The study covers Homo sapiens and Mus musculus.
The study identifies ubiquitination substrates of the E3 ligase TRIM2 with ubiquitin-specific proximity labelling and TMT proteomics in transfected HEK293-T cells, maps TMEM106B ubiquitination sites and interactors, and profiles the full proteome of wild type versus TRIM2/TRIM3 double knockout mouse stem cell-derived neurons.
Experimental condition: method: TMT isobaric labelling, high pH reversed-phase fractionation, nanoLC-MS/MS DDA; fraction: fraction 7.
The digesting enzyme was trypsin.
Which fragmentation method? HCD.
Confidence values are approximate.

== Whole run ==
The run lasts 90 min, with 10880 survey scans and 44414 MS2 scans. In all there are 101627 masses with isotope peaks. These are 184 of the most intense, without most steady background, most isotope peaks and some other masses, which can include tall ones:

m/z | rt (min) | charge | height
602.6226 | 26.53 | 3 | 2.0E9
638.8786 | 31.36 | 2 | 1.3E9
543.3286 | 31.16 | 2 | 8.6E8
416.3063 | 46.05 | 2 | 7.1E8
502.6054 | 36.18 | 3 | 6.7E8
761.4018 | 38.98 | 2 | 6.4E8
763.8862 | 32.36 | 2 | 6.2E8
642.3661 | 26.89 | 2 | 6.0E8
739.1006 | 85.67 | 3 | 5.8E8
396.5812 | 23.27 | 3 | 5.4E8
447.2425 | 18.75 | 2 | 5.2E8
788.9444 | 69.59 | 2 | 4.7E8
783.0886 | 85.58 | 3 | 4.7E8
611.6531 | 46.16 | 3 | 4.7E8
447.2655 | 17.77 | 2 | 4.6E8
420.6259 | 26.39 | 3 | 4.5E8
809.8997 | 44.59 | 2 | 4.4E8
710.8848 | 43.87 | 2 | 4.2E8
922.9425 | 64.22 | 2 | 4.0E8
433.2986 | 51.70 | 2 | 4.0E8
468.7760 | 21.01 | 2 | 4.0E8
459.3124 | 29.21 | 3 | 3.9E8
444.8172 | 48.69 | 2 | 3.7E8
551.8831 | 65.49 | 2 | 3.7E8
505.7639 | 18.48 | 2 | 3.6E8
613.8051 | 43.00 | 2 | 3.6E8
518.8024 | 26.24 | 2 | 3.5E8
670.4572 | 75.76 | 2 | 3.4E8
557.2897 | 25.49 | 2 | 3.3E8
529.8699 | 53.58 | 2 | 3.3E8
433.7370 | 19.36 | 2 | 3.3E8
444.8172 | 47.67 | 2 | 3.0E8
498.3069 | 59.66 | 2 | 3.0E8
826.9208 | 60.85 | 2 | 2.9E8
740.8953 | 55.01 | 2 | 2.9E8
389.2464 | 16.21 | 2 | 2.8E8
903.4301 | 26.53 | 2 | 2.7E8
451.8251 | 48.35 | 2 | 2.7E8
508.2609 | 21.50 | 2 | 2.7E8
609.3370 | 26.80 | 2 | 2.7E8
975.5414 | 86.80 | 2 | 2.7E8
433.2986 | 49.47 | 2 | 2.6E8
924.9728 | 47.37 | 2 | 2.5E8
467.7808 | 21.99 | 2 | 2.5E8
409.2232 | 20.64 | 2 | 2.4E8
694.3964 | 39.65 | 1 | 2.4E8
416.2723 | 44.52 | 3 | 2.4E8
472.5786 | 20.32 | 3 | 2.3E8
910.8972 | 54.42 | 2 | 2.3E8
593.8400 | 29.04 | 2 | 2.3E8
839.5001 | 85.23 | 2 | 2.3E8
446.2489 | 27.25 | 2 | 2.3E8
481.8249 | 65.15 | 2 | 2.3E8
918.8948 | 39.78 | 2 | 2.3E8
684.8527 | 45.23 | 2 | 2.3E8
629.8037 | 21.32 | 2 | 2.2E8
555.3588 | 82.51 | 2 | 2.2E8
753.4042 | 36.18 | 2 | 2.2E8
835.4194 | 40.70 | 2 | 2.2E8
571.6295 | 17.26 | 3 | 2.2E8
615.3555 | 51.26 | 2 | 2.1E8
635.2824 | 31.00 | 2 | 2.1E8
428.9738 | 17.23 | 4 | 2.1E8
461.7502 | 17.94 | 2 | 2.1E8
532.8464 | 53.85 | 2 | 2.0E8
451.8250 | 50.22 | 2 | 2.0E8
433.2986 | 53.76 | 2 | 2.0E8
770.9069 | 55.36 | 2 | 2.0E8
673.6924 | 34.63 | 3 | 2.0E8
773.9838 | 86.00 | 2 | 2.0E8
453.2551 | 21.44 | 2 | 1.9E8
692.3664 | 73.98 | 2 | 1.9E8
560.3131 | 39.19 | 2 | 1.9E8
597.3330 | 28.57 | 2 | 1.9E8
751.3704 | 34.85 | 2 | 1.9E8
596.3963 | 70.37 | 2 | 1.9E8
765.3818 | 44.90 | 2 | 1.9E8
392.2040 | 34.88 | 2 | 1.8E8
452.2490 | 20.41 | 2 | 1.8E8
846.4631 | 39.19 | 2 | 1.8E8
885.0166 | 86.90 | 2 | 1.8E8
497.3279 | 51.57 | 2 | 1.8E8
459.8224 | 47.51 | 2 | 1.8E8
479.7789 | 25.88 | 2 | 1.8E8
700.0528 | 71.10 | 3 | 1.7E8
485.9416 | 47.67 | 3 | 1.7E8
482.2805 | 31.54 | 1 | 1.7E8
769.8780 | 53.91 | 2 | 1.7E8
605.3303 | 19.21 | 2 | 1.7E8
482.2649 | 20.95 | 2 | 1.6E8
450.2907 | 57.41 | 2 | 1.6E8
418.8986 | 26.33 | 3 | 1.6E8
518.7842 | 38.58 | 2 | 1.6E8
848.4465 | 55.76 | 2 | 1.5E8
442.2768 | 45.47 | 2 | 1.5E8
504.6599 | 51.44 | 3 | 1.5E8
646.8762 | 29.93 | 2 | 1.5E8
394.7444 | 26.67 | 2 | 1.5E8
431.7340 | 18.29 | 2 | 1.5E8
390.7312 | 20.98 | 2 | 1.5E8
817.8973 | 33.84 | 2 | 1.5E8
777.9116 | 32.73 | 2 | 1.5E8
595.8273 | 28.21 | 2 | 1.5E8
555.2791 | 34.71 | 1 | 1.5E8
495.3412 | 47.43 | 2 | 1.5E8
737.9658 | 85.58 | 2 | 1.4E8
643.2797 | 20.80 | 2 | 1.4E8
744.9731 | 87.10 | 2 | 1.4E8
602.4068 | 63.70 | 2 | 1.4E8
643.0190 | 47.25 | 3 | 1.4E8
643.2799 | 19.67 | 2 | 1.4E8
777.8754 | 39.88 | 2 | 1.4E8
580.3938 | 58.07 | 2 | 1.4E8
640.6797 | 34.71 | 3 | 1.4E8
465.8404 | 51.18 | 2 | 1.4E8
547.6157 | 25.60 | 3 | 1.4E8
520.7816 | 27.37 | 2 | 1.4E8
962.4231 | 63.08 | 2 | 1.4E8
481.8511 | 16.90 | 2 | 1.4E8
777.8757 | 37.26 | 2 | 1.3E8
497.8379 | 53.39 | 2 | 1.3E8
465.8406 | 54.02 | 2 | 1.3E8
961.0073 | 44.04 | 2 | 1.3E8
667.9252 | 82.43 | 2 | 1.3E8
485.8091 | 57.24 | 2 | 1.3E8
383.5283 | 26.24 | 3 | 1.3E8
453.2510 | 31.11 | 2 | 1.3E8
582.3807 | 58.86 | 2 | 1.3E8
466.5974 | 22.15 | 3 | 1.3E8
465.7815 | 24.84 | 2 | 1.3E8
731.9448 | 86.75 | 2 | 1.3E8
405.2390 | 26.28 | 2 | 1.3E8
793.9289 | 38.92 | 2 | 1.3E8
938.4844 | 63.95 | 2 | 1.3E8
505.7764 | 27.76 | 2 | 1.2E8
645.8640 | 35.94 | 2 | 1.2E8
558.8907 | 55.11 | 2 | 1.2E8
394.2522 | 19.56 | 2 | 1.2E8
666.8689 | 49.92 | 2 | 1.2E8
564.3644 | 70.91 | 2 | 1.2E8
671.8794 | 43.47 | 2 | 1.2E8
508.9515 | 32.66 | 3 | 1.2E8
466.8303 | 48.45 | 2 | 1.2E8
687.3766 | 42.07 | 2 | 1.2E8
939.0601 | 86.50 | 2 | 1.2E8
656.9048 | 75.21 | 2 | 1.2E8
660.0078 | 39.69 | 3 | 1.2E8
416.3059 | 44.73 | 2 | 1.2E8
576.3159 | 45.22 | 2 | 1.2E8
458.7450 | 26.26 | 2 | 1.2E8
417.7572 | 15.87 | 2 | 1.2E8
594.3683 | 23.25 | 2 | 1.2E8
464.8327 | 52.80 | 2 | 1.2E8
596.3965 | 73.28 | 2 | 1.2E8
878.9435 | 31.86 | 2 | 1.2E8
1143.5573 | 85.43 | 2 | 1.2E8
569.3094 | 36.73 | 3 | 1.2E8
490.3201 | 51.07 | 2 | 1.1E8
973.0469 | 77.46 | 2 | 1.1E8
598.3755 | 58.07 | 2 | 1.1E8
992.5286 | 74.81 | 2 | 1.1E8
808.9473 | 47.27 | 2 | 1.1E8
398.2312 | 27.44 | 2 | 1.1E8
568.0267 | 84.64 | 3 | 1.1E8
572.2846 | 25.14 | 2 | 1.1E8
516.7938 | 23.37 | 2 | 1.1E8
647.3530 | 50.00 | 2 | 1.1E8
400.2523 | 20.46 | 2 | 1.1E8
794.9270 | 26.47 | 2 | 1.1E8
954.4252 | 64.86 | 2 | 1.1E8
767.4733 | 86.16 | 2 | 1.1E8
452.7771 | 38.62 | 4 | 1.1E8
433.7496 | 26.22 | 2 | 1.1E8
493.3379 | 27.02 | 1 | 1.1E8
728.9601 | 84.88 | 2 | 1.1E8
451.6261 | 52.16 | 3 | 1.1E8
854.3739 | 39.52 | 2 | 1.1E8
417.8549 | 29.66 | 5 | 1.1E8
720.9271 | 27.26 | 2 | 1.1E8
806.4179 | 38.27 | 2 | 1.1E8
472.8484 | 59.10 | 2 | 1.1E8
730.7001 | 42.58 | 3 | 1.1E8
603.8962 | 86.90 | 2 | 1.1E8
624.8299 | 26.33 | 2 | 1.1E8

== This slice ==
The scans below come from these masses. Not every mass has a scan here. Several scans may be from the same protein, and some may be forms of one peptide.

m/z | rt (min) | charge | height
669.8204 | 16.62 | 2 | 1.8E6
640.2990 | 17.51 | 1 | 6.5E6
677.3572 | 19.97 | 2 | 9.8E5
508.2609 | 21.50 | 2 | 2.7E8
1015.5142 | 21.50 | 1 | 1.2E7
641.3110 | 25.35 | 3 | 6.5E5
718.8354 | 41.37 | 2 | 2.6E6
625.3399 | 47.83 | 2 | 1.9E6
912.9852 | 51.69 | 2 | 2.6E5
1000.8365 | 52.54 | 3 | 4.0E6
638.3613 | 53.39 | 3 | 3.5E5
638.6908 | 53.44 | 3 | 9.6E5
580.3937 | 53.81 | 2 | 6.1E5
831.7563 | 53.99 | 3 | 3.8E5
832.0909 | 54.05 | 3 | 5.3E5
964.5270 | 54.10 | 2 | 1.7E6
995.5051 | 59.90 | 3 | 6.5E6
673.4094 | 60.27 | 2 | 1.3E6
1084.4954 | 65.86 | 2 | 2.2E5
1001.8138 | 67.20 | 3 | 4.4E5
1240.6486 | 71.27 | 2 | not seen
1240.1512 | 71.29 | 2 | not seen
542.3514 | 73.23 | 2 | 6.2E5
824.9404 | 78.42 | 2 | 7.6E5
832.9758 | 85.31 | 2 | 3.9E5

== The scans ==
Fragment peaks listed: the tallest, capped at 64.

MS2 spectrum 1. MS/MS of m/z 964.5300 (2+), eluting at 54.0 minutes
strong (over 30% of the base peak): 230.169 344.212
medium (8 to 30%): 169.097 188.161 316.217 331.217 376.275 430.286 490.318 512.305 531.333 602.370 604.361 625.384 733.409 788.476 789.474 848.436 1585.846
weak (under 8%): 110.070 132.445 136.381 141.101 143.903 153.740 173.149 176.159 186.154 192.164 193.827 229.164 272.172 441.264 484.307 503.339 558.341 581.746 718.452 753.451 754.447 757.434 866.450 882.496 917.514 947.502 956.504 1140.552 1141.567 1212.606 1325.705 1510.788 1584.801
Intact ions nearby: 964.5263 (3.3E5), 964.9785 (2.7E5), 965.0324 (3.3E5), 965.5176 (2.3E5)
Suggested sequence: (+229.16)-NPALQEEEALNNK(+229.16), probability 99%
Protein: CST complex subunit STN1 (Stn1, Q8K2X3)
Matched peaks: 376.28 y1; 490.32 y2; 604.36 y3; 788.48 y5; 917.51 y6; 344.21 b1; 441.26 b2; 512.31 b3; 625.38 b4; 753.45 b5; 882.50 b6; 1140.55 b8; 316.22 a1; 484.31 a3; 230.17 whole tag; 789.47 y5 M+1

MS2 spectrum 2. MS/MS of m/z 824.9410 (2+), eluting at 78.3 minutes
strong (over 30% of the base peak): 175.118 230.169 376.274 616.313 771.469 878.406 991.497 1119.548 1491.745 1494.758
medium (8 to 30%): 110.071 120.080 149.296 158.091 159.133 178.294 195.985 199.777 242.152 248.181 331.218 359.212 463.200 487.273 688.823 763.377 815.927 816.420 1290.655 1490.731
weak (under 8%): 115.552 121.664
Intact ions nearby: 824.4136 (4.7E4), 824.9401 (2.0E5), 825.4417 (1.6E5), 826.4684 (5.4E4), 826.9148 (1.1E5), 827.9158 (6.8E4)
Suggested sequence: (+229.16)-EQEFDLQLLER, probability 99%
Protein: Isoform 2 of Pleckstrin homology domain-containing family A member 7 (Plekha7, Q3UIL6-2) (or a close relative)
Matched peaks: 175.12 y1; 771.47 y6; 1290.66 y10; 359.21 b1; 487.27 b2; 616.31 b3; 763.38 b4; 878.41 b5; 991.50 b6; 1119.55 b7; 158.09 y1-17; 331.22 a1; 815.93 precursor-18^2+; 816.42 precursor-17^2+; 120.08 imm(F); 230.17 whole tag

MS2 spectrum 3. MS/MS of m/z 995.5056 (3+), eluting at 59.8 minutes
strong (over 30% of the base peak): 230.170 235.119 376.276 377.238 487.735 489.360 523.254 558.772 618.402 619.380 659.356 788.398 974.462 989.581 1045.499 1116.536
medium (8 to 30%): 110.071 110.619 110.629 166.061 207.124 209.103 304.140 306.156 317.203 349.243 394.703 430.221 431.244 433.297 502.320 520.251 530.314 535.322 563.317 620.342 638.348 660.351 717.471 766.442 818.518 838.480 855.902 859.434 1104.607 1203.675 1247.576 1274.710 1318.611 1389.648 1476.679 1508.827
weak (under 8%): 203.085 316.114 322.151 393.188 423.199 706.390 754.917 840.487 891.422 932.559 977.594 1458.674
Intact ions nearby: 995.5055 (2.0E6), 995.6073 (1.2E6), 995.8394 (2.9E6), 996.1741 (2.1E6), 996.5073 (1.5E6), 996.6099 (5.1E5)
Suggested sequence: (+229.16)-SNVEEADAAMAASPHAVDGNTVELK(+229.16), probability 99%
Protein: Heterogeneous nuclear ribonucleoprotein A0 (Hnrnpa0, Q9CX86)
Matched peaks: 376.28 y1; 489.36 y2; 618.40 y3; 717.47 y4; 818.52 y5; 932.56 y6; 989.58 y7; 1104.61 y8; 1203.68 y9; 1274.71 y10; 706.39 y11^2+; 1508.83 y12; 754.92 y12^2+; 317.20 b1; 431.24 b2; 530.31 b3; 659.36 b4; 788.40 b5; 859.43 b6; 974.46 b7; 1045.50 b8; 1116.54 b9; 1247.58 b10; 1318.61 b11; 1389.65 b12; 1476.68 b13; 855.90 b15^2+; 891.42 b16^2+; 1458.67 b13-18; 502.32 a3; 203.09 AM internal; 207.12 PH-28 internal; 209.10 HA internal; 235.12 PH internal; 304.14 SPH-18 internal; 306.16 PHA internal; 316.11 EAD internal; 322.15 SPH internal; 393.19 ASPH internal; 423.20 HAVD internal; 520.25 PHAVD internal; 110.07 imm(H); 230.17 whole tag

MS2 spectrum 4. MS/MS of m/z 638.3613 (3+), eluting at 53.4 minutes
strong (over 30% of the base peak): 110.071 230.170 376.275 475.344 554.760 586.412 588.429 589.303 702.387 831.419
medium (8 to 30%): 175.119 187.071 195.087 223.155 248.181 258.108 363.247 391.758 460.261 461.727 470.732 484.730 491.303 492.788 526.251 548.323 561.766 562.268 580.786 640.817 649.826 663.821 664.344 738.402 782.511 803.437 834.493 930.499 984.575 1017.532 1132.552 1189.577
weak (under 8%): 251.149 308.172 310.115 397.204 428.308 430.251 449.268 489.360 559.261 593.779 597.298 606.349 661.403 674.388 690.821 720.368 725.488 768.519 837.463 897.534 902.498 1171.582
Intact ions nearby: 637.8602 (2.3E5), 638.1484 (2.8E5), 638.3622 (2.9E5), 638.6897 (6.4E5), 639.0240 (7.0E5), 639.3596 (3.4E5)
Suggested sequence: (+229.16)-TEELEVSNGHLVK(+229.16), probability 99%
Protein: Isoform 4 of Leucine-rich repeat flightless-interacting protein 1 (LRRFIP1, Q32MZ4-4, Homo sapiens) (or a close relative)
Matched peaks: 376.28 y1; 475.34 y2; 588.43 y3; 725.49 y4; 363.25 y4^2+; 782.51 y5; 391.76 y5^2+; 606.35 y9^2+; 460.26 b2; 589.30 b3; 702.39 b4; 930.50 b6; 1017.53 b7; 674.39 a4; 902.50 a6; 195.09 GH internal; 223.16 HL-28 internal; 251.15 HL internal; 308.17 GHL internal; 110.07 imm(H); 230.17 whole tag

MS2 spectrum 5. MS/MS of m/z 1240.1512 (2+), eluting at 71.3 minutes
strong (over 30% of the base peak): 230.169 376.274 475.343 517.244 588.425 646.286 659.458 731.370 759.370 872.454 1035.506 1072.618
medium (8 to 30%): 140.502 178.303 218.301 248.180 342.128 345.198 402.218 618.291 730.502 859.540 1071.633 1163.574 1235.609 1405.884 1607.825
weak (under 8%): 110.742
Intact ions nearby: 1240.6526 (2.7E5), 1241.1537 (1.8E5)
Suggested sequence: (+229.16)-DGDEIIYQASSPDEAALVK(+229.16), probability 99%
Protein: Phospholipid-transporting ATPase IB (Atp8a2, P98200)
Matched peaks: 376.27 y1; 475.34 y2; 588.43 y3; 659.46 y4; 730.50 y5; 859.54 y6; 1071.63 y8; 1607.83 y13; 345.20 b1; 402.22 b2; 517.24 b3; 646.29 b4; 759.37 b5; 872.45 b6; 1035.51 b7; 1163.57 b8; 618.29 a4; 731.37 a5; 342.13 PDE internal; 230.17 whole tag

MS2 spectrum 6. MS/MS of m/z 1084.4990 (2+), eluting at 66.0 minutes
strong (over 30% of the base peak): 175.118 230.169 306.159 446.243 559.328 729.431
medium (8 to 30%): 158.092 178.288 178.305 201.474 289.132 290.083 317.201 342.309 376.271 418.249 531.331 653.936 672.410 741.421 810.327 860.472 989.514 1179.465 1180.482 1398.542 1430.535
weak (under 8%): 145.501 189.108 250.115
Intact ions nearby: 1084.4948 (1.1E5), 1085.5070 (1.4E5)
Suggested sequence: (+229.16)-SELLGMEPSGEC(+57.02)EVDMR, probability 99%
Protein: Vesicle transport protein USE1 (Use1, Q9CQ56)
Matched peaks: 175.12 y1; 306.16 y2; 1179.47 y10; 317.20 b1; 446.24 b2; 559.33 b3; 672.41 b4; 729.43 b5; 860.47 b6; 989.51 b7; 158.09 y1-17; 289.13 y2-17; 418.25 a2; 531.33 a3; 230.17 whole tag

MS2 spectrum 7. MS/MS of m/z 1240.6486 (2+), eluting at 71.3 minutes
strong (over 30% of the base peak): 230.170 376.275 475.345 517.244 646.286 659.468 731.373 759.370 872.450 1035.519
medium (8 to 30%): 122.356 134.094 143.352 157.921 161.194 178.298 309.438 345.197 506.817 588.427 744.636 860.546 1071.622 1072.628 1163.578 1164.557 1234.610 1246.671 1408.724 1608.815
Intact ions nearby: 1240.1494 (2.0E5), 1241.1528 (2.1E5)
Suggested sequence: (+229.16)-DGDEIIYQASSPDEAALVK(+229.16) with an M+1 precursor, probability 98%
Protein: Phospholipid-transporting ATPase IB (Atp8a2, P98200)
Matched peaks: 376.28 y1; 475.35 y2; 588.43 y3; 659.47 y4; 1071.62 y8; 345.20 b1; 517.24 b3; 646.29 b4; 759.37 b5; 872.45 b6; 1035.52 b7; 1163.58 b8; 1234.61 b9; 731.37 a5; 230.17 whole tag; 1072.63 y8 M+1

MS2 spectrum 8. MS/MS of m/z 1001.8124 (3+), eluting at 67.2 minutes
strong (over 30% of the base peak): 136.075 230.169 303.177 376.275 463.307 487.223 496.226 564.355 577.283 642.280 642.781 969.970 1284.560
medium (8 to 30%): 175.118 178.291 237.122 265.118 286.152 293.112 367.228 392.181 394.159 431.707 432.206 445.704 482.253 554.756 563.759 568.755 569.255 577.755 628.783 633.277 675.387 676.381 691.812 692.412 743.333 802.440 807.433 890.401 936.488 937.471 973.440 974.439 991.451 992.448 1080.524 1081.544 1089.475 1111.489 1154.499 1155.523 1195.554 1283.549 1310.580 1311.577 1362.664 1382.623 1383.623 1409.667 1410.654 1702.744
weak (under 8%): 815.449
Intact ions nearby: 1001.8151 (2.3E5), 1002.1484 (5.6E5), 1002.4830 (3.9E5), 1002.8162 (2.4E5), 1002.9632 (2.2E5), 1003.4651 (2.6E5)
Suggested sequence: (+229.16)-HDC(+57.02)TFTYEVIVVDDGSEDQTSK(+229.16), probability 99%
Protein: Dolichyl-phosphate beta-glucosyltransferase (Alg5, Q9DB25)
Matched peaks: 376.28 y1; 463.31 y2; 564.36 y3; 692.41 y4; 807.43 y5; 936.49 y6; 1080.52 y8; 1195.55 y9; 1310.58 y10; 1409.67 y11; 367.23 b1; 482.25 b2; 642.28 b3; 743.33 b4; 890.40 b5; 445.70 b5^2+; 991.45 b6; 496.23 b6^2+; 1154.50 b7; 577.76 b7^2+; 1283.55 b8; 1382.62 b9; 691.81 b9^2+; 675.39 y4-17; 973.44 b6-18; 487.22 b6-18^2+; 568.76 b7-18^2+; 633.28 b8-18^2+; 237.12 TY-28 internal; 265.12 TY internal; 293.11 YE internal; 392.18 YEV internal; 394.16 TYE internal; 136.08 imm(Y); 230.17 whole tag; 569.26 b7-18^2+ M+1; 974.44 b6-18 M+1; 992.45 b6 M+1; 1284.56 b8 M+1; 1311.58 y10 M+1; 1383.62 b9 M+1

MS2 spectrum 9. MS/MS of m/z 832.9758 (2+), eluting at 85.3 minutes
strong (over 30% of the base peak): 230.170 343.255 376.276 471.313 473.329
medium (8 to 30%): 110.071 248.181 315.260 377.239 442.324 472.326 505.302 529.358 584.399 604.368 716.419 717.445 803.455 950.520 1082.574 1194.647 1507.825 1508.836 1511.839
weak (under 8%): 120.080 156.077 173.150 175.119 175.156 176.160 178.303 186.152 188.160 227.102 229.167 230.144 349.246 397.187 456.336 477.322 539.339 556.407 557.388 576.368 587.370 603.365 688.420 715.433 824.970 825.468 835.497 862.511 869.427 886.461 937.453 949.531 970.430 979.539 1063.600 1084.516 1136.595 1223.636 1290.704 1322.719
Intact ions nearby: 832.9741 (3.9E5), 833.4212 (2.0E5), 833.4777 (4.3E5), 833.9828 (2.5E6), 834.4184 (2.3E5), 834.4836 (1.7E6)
Suggested sequence: (+229.16)-LVSWFSPNEK(+229.16), probability 99%
Protein: Isoform 2 of Leukocyte surface antigen CD47 (Cd47, Q61735-2) (or a close relative)
Matched peaks: 376.28 y1; 716.42 y4; 803.46 y5; 950.52 y6; 1136.60 y7; 1223.64 y8; 1322.72 y9; 343.26 b1; 442.32 b2; 529.36 b3; 715.43 b4; 862.51 b5; 949.53 b6; 315.26 a1; 120.08 imm(F); 230.17 whole tag

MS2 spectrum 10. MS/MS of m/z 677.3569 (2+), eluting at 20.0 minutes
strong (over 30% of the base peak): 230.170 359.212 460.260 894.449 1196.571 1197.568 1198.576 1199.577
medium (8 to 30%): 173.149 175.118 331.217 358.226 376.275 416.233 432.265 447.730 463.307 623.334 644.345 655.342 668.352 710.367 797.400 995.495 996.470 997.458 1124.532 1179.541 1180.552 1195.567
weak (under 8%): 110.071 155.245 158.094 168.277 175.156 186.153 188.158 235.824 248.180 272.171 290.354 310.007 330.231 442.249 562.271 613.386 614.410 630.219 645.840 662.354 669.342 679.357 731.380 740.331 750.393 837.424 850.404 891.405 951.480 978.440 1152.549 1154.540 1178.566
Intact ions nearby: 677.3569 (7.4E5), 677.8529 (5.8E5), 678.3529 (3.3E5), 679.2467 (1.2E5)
Suggested sequence: (+229.16)-ETPSSC(+57.02)SK(+229.16), probability 99%
Protein: DNA (cytosine-5)-methyltransferase 3-like (Dnmt3l, Q9CWR8)
Matched peaks: 376.28 y1; 463.31 y2; 623.33 y3; 710.37 y4; 797.40 y5; 894.45 y6; 447.73 y6^2+; 995.50 y7; 359.21 b1; 460.26 b2; 644.35 b4; 731.38 b5; 891.41 b6; 978.44 b7; 442.25 b2-18; 331.22 a1; 432.27 a2; 668.35 precursor-18^2+; 230.17 whole tag
Probably mixed in: (+229.16)-QFSSASSQQR/2 at m/z 677.85, with 175.12 y1; 679.36 b4; 750.39 b5; 837.42 b6; 850.40 y8

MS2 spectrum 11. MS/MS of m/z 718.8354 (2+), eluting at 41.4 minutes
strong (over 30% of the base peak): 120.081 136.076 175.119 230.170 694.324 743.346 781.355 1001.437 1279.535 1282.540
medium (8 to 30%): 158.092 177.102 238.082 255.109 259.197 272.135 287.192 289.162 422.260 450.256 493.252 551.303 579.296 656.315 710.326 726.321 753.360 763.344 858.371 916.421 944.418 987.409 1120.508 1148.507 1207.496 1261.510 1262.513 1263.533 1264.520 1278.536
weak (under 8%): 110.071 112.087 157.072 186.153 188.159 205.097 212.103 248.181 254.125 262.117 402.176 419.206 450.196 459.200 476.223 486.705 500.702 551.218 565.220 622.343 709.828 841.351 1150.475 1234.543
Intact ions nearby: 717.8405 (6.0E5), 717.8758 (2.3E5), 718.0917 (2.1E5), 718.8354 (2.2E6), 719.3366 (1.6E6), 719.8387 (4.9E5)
Suggested sequence: (+229.16)-GYEDSYGFNR, probability 99%
Protein: Isoform 2 of Pleckstrin homology domain-containing family A member 7 (Plekha7, Q3UIL6-2) (or a close relative)
Matched peaks: 175.12 y1; 289.16 y2; 493.25 y4; 656.32 y5; 743.35 y6; 858.37 y7; 987.41 y8; 1150.48 y9; 287.19 b1; 450.26 b2; 579.30 b3; 694.32 b4; 781.36 b5; 944.42 b6; 1001.44 b7; 1148.51 b8; 158.09 y1-17; 272.14 y2-17; 419.21 y3-17; 476.22 y4-17; 726.32 y6-17; 841.35 y7-17; 763.34 b5-18; 259.20 a1; 422.26 a2; 551.30 a3; 753.36 a5; 916.42 a6; 1120.51 a8; 709.83 precursor-18^2+; 710.33 precursor-17^2+; 177.10 GF-28 internal; 205.10 GF internal; 262.12 FN internal; 112.09 imm(R-17); 120.08 imm(F); 136.08 imm(Y); 230.17 whole tag

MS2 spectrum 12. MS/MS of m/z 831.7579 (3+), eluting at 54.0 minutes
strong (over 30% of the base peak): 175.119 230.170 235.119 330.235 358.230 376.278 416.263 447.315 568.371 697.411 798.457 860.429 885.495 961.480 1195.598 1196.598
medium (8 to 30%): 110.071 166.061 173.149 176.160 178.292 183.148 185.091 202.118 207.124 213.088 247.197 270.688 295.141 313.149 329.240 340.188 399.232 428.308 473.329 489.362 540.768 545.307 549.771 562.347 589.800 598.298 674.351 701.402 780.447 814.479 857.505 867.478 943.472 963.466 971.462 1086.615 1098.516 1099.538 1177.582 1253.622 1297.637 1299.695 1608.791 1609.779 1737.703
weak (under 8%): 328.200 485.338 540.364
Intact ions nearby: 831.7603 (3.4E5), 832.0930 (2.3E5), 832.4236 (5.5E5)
Suggested sequence: (+229.16)-QPLETSPSQTPHTWEEAGLR, probability 99%
Protein: rRNA methyltransferase 3, mitochondrial (Mrm3, Q5ND52)
Matched peaks: 175.12 y1; 416.26 y4; 545.31 y5; 674.35 y6; 860.43 y7; 961.48 y8; 549.77 y9^2+; 1195.60 y10; 598.30 y10^2+; 1608.79 y14; 963.47 y17^2+; 358.23 b1; 568.37 b3; 697.41 b4; 798.46 b5; 885.50 b6; 328.20 y3-17; 399.23 y4-17; 943.47 y8-18; 540.77 y9-18^2+; 1177.58 y10-18; 780.45 b5-18; 867.48 b6-18; 330.24 a1; 540.36 a3; 185.09 SP internal; 207.12 PH-28 internal; 235.12 PH internal; 295.14 PSQ-18 internal; 313.15 PSQ internal; 340.19 PLE internal; 110.07 imm(H); 230.17 whole tag; 1196.60 y10 M+1

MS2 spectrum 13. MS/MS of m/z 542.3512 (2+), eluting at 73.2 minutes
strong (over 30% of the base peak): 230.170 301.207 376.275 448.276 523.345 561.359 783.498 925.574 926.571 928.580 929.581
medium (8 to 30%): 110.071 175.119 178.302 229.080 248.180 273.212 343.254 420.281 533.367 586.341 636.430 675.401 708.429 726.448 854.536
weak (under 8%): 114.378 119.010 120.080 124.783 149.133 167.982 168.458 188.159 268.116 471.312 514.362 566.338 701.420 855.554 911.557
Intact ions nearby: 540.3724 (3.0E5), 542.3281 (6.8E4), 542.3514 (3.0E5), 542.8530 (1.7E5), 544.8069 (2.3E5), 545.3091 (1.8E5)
Suggested sequence: no confident match

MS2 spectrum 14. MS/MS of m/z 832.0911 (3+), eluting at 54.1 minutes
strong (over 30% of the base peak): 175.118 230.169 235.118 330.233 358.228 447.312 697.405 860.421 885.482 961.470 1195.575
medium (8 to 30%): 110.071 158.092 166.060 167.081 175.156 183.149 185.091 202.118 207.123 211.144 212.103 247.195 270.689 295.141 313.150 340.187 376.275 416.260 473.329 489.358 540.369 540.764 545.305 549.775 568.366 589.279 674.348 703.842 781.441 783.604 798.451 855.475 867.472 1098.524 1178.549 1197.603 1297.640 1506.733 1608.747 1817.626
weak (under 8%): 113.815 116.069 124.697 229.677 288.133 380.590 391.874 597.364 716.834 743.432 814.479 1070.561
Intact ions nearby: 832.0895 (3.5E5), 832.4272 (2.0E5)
Suggested sequence: (+229.16)-QPLETSPSQTPHTWEEAGLR with an M+1 precursor, probability 99%
Protein: rRNA methyltransferase 3, mitochondrial (Mrm3, Q5ND52)
Matched peaks: 175.12 y1; 416.26 y4; 545.31 y5; 674.35 y6; 860.42 y7; 961.47 y8; 1098.52 y9; 549.78 y9^2+; 1195.58 y10; 1608.75 y14; 358.23 b1; 568.37 b3; 697.41 b4; 798.45 b5; 885.48 b6; 158.09 y1-17; 540.76 y9-18^2+; 1178.55 y10-17; 589.28 y10-18^2+; 703.84 y12-18^2+; 867.47 b6-18; 330.23 a1; 540.37 a3; 167.08 SP-18 internal; 183.15 PL-28 internal; 185.09 SP internal; 207.12 PH-28 internal; 211.14 PL internal; 235.12 PH internal; 288.13 TW internal; 295.14 PSQ-18 internal; 313.15 PSQ internal; 340.19 PLE internal; 110.07 imm(H); 230.17 whole tag

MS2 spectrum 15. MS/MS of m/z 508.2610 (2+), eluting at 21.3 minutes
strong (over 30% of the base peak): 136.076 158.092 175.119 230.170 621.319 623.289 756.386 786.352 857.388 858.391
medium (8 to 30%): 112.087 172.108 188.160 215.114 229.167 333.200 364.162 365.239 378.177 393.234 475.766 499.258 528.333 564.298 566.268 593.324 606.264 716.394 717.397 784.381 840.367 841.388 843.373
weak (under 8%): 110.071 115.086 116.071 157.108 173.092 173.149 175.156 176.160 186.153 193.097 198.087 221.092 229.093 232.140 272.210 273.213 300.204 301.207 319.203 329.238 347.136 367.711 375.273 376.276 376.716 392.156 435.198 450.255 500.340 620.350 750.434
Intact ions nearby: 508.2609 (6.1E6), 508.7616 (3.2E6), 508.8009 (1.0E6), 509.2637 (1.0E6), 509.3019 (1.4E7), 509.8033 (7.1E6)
Suggested sequence: (+229.16)-YGGGGYGR, probability 99%
Protein: Serine/arginine-rich splicing factor 2 (Srsf2, Q62093)
Matched peaks: 175.12 y1; 232.14 y2; 566.27 y6; 623.29 y7; 393.23 b1; 450.26 b2; 564.30 b4; 621.32 b5; 784.38 b6; 157.11 y1-18; 158.09 y1-17; 215.11 y2-17; 378.18 y3-17; 435.20 y4-17; 606.26 y7-17; 365.24 a1; 593.32 a5; 756.39 a6; 499.26 precursor-18^2+; 193.10 GY-28 internal; 221.09 GY internal; 229.09 GGGG internal; 112.09 imm(R-17); 136.08 imm(Y); 230.17 whole tag

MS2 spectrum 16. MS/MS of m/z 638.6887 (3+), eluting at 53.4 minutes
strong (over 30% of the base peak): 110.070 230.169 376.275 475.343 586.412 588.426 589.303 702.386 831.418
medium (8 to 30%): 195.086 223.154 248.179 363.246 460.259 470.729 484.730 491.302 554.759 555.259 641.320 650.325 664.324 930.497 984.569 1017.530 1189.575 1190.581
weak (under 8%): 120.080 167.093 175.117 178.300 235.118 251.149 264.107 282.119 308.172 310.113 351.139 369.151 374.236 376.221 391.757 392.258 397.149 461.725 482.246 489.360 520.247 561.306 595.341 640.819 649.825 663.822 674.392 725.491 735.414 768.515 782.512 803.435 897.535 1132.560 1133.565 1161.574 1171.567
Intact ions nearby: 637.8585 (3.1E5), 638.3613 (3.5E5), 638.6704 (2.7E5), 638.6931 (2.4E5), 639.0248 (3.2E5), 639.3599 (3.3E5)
Against scan 4, the neutral mass is about 0.98 Da heavier. Recurring here: scan 4's b7, y1, y2, y3, y4, y4^2+, y5 and y5^2+.
Suggested sequence: (+229.16)-TEELEVSN(+0.98)GHLVK(+229.16), probability 99%
Protein: Isoform 4 of Leucine-rich repeat flightless-interacting protein 1 (LRRFIP1, Q32MZ4-4, Homo sapiens) (or a close relative)
Matched peaks: 376.28 y1; 475.34 y2; 588.43 y3; 725.49 y4; 363.25 y4^2+; 782.51 y5; 391.76 y5^2+; 897.54 y6; 984.57 y7; 460.26 b2; 589.30 b3; 702.39 b4; 930.50 b6; 1017.53 b7; 1132.56 b8; 1189.58 b9; 663.82 b10^2+; 1171.57 b9-18; 561.31 a3; 674.39 a4; 167.09 GH-28 internal; 195.09 GH internal; 223.15 HL-28 internal; 251.15 HL internal; 308.17 GHL internal; 310.11 N(+0.98)GH internal; 397.15 SN(+0.98)GH internal; 110.07 imm(H); 230.17 whole tag; 664.32 b10^2+ M+1; 1133.57 b8 M+1

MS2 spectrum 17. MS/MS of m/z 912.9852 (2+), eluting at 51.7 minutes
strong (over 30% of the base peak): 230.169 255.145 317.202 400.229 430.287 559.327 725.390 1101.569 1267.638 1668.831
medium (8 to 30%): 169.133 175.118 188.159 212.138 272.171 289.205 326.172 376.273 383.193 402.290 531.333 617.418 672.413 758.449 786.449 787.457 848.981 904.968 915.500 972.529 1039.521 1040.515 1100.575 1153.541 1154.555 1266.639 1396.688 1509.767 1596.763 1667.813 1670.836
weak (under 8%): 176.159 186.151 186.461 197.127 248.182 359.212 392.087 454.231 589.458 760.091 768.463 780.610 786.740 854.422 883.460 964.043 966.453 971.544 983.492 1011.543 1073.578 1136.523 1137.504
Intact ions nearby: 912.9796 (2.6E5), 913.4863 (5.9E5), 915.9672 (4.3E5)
Suggested sequence: (+229.16)-SLELNGAGEPVEGAPR, probability 99%
Protein: Striatin-4 (Strn4, P58404)
Matched peaks: 175.12 y1; 272.17 y2; 400.23 y4; 725.39 y7; 854.42 y8; 1039.52 y11; 1153.54 y12; 1266.64 y13; 317.20 b1; 430.29 b2; 559.33 b3; 672.41 b4; 786.45 b5; 971.54 b8; 1100.58 b9; 255.15 y2-17; 1136.52 y12-17; 289.21 a1; 402.29 a2; 531.33 a3; 169.13 PV-28 internal; 197.13 PV internal; 326.17 EPV internal; 383.19 GEPV internal; 454.23 PVEGA internal; 230.17 whole tag; 1101.57 b9 M+1

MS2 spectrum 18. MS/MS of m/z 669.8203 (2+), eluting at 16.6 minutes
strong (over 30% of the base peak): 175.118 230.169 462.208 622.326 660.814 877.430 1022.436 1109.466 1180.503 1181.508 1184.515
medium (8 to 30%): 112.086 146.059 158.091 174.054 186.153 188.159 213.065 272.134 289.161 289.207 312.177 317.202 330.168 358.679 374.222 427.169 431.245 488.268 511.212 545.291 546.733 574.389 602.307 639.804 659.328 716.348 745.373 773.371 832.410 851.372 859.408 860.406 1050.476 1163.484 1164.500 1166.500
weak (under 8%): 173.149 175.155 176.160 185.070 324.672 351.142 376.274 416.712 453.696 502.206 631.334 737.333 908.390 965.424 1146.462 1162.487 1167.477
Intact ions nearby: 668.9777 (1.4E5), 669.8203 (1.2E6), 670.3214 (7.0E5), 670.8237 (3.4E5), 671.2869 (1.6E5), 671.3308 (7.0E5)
Suggested sequence: (+229.16)-SGGGGGGGGSW(+3.99)GGR, probability 90%
Protein: Heterogeneous nuclear ribonucleoprotein A0 (Hnrnpa0, Q9CX86)
Matched peaks: 175.12 y1; 289.16 y3; 737.33 y8; 851.37 y10; 908.39 y11; 965.42 y12; 1022.44 y13; 317.20 b1; 374.22 b2; 431.25 b3; 488.27 b4; 545.29 b5; 602.31 b6; 659.33 b7; 716.35 b8; 773.37 b9; 860.41 b10; 1050.48 b11; 158.09 y1-17; 272.13 y3-17; 462.21 y4-17; 289.21 a1; 631.33 a7; 745.37 a9; 832.41 a10; 660.81 precursor-18^2+; 112.09 imm(R-17); 230.17 whole tag

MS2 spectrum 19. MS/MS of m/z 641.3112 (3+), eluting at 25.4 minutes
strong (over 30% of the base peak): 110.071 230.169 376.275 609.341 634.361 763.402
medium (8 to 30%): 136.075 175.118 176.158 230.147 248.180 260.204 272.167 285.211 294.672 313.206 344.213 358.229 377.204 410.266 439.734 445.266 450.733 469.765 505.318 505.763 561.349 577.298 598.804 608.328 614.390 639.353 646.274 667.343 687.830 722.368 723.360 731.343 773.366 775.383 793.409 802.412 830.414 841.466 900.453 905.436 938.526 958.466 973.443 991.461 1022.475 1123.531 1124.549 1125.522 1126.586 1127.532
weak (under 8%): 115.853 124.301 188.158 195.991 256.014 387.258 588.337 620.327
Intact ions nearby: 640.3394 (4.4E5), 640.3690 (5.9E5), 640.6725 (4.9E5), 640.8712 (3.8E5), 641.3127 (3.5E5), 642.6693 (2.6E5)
Suggested sequence: (+229.16)-M(+15.99)PPC(+57.02)YQHEEEK(+229.16), probability 99%
Protein: Dolichyl-phosphate beta-glucosyltransferase (Alg5, Q9DB25)
Matched peaks: 376.28 y1; 505.32 y2; 634.36 y3; 763.40 y4; 900.45 y5; 450.73 y5^2+; 773.37 y10^2+; 377.20 b1; 731.34 b4; 1022.48 b6; 505.76 y6-18^2+; 667.34 b4-64; 958.47 b6-64; 110.07 imm(H); 136.08 imm(Y); 230.17 whole tag

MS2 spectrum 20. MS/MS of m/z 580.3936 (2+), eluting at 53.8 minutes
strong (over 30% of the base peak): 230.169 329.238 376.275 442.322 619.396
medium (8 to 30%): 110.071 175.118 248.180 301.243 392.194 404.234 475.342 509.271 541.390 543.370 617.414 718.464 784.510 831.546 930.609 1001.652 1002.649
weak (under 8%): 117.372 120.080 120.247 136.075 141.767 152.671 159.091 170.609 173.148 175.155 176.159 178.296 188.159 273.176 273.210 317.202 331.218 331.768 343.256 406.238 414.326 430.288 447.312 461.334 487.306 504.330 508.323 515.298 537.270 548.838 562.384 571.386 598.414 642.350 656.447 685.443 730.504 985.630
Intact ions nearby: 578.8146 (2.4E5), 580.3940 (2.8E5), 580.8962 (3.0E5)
Suggested sequence: (+229.16)-VLVGSVK(+229.16), probability 90% or (+229.16)-VIVGSVK(+229.16), probability 10%
Protein: Isoform 2 of Pleckstrin homology domain-containing family A member 7 (Plekha7, Q3UIL6-2) (or a close relative)
Matched peaks for the first candidate: 376.28 y1; 475.34 y2; 619.40 y4; 718.46 y5; 831.55 y6; 329.24 b1; 442.32 b2; 541.39 b3; 598.41 b4; 685.44 b5; 784.51 b6; 301.24 a1; 414.33 a2; 571.39 precursor-18^2+; 230.17 whole tag

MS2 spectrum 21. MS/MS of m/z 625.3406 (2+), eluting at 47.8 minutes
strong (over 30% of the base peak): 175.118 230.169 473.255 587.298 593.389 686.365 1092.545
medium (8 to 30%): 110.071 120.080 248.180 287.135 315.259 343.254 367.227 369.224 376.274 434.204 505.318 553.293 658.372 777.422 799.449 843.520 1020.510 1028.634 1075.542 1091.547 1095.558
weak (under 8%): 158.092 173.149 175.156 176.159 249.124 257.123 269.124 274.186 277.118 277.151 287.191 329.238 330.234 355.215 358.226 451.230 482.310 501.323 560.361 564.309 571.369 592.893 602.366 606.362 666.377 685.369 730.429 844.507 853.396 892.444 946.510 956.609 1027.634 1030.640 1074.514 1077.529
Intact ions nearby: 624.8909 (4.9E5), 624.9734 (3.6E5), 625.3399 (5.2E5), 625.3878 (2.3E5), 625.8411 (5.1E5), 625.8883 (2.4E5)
Suggested sequence: (+229.16)-GADNVIFER, probability 99%
Protein: Phospholipid-transporting ATPase IB (Atp8a2, P98200)
Matched peaks: 175.12 y1; 451.23 y3; 564.31 y4; 777.42 y6; 892.44 y7; 287.19 b1; 358.23 b2; 473.26 b3; 587.30 b4; 686.37 b5; 799.45 b6; 946.51 b7; 1075.54 b8; 158.09 y1-17; 287.14 y2-17; 434.20 y3-17; 330.23 a2; 658.37 a5; 120.08 imm(F); 230.17 whole tag

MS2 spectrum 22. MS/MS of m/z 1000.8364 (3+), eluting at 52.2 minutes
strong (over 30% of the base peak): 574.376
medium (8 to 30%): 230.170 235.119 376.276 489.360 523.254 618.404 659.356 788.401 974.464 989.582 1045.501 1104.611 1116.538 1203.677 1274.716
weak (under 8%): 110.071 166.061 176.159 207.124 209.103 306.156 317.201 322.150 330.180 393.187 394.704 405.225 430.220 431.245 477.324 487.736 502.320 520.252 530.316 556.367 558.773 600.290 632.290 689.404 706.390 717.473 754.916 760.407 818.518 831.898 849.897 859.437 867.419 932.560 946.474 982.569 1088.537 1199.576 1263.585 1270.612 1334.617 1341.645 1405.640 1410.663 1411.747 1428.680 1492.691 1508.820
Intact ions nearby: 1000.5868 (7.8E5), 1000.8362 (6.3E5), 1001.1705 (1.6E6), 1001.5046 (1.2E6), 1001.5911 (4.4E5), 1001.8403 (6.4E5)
Compared with scan 3, this peptide measures about 15.99 Da heavier. Shared peaks include scan 3's y6, y7, y8, y9, y10, y11^2+, y12 and y12^2+. Moved by the same mass: that scan's b10 to 1263.59, b11 to 1334.62, b12 to 1405.64, b13 to 1492.69.
Suggested sequence: (+229.16)-SNVEEADAAM(+15.99)AASPHAVDGNTVELK(+229.16), probability 99%
Protein: Heterogeneous nuclear ribonucleoprotein A0 (Hnrnpa0, Q9CX86)
Matched peaks: 376.28 y1; 489.36 y2; 618.40 y3; 717.47 y4; 818.52 y5; 932.56 y6; 989.58 y7; 1104.61 y8; 1203.68 y9; 1274.72 y10; 706.39 y11^2+; 1508.82 y12; 754.92 y12^2+; 317.20 b1; 431.25 b2; 530.32 b3; 659.36 b4; 788.40 b5; 859.44 b6; 974.46 b7; 1045.50 b8; 1116.54 b9; 1263.59 b10; 1334.62 b11; 1405.64 b12; 1492.69 b13; 1199.58 b10-64; 1270.61 b11-64; 1341.65 b12-64; 1428.68 b13-64; 502.32 a3; 760.41 a5; 946.47 a7; 1088.54 a9; 207.12 PH-28 internal; 209.10 HA internal; 235.12 PH internal; 306.16 PHA internal; 322.15 SPH internal; 393.19 ASPH internal; 405.23 PHAV internal; 520.25 PHAVD internal; 110.07 imm(H); 230.17 whole tag

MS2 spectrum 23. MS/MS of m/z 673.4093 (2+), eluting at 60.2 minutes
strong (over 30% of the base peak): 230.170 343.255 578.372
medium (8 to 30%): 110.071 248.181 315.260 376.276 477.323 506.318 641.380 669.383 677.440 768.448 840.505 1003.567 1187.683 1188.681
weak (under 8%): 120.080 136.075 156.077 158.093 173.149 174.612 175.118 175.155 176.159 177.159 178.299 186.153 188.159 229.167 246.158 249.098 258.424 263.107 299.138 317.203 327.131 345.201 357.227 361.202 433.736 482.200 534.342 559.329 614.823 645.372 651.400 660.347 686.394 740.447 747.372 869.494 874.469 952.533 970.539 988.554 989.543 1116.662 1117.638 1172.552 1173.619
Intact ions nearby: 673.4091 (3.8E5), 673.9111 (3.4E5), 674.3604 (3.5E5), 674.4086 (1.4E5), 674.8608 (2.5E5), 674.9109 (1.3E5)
Suggested sequence: (+229.16)-LYYVTTK(+229.16), probability 99%
Protein: CST complex subunit STN1 (Stn1, Q8K2X3)
Matched peaks: 376.28 y1; 477.32 y2; 578.37 y3; 677.44 y4; 840.51 y5; 1003.57 y6; 343.26 b1; 506.32 b2; 669.38 b3; 768.45 b4; 869.49 b5; 970.54 b6; 952.53 b6-18; 315.26 a1; 641.38 a3; 299.14 YY-28 internal; 327.13 YY internal; 136.08 imm(Y); 230.17 whole tag

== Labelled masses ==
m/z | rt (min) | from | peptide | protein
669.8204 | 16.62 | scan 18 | (+229.16)-SGGGGGGGGSW(+3.99)GGR | Hnrnpa0
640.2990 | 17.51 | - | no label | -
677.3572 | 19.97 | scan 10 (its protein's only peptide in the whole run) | (+229.16)-ETPSSC(+57.02)SK(+229.16) | Dnmt3l (rests on one peptide)
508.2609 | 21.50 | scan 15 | (+229.16)-YGGGGYGR | Srsf2
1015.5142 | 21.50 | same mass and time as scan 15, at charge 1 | (+229.16)-YGGGGYGR | Srsf2
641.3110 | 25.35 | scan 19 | (+229.16)-M(+15.99)PPC(+57.02)YQHEEEK(+229.16) | Alg5
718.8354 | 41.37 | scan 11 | (+229.16)-GYEDSYGFNR | Plekha7 (or a close relative)
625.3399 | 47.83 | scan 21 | (+229.16)-GADNVIFER | Atp8a2
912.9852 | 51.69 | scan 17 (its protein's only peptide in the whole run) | (+229.16)-SLELNGAGEPVEGAPR | Strn4 (rests on one peptide)
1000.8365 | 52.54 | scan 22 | (+229.16)-SNVEEADAAM(+15.99)AASPHAVDGNTVELK(+229.16) | Hnrnpa0
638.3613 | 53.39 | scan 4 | (+229.16)-TEELEVSNGHLVK(+229.16) | LRRFIP1 (or a close relative)
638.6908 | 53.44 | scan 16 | (+229.16)-TEELEVSN(+0.98)GHLVK(+229.16) | LRRFIP1 (or a close relative)
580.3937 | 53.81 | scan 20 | (+229.16)-VLVGSVK(+229.16) | Plekha7 (or a close relative)
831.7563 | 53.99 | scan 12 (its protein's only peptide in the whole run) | (+229.16)-QPLETSPSQTPHTWEEAGLR | Mrm3 (rests on one peptide)
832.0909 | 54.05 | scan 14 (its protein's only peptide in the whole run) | (+229.16)-QPLETSPSQTPHTWEEAGLR with an M+1 precursor | Mrm3 (rests on one peptide)
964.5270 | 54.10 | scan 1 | (+229.16)-NPALQEEEALNNK(+229.16) | Stn1
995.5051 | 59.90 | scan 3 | (+229.16)-SNVEEADAAMAASPHAVDGNTVELK(+229.16) | Hnrnpa0
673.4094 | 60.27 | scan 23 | (+229.16)-LYYVTTK(+229.16) | Stn1
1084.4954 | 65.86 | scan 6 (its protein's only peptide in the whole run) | (+229.16)-SELLGMEPSGEC(+57.02)EVDMR | Use1 (rests on one peptide)
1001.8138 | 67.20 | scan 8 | (+229.16)-HDC(+57.02)TFTYEVIVVDDGSEDQTSK(+229.16) | Alg5
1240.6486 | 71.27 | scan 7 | (+229.16)-DGDEIIYQASSPDEAALVK(+229.16) with an M+1 precursor | Atp8a2
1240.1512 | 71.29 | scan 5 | (+229.16)-DGDEIIYQASSPDEAALVK(+229.16) | Atp8a2
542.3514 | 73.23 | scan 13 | no label | -
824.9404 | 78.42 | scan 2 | (+229.16)-EQEFDLQLLER | Plekha7 (or a close relative)
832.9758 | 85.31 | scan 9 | (+229.16)-LVSWFSPNEK(+229.16) | Cd47 (or a close relative)

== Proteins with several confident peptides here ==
- Scans 1 and 23: 2 peptides of CST complex subunit STN1 (Stn1, Q8K2X3). These scans cover residues 194-206 and 300-306 of its 378 residues.
- Scans 2, 11 and 20: 3 peptides of Isoform 2 of Pleckstrin homology domain-containing family A member 7 (Plekha7, Q3UIL6-2). These scans cover residues 327-336, 828-834 and 1120-1130 of its 1266 residues. Each could also come from a close relative.
- Scans 3, 18 and 22: 2 peptides of Heterogeneous nuclear ribonucleoprotein A0 (Hnrnpa0, Q9CX86). These scans cover residues 56-80 and 273-286 of its 305 residues.
- Scans 5, 7 and 21: 2 peptides of Phospholipid-transporting ATPase IB (Atp8a2, P98200). These scans cover residues 475-493 and 553-561 of its 1148 residues.
- Scans 8 and 19: 2 peptides of Dolichyl-phosphate beta-glucosyltransferase (Alg5, Q9DB25). These scans cover residues 34-44 and 97-118 of its 324 residues.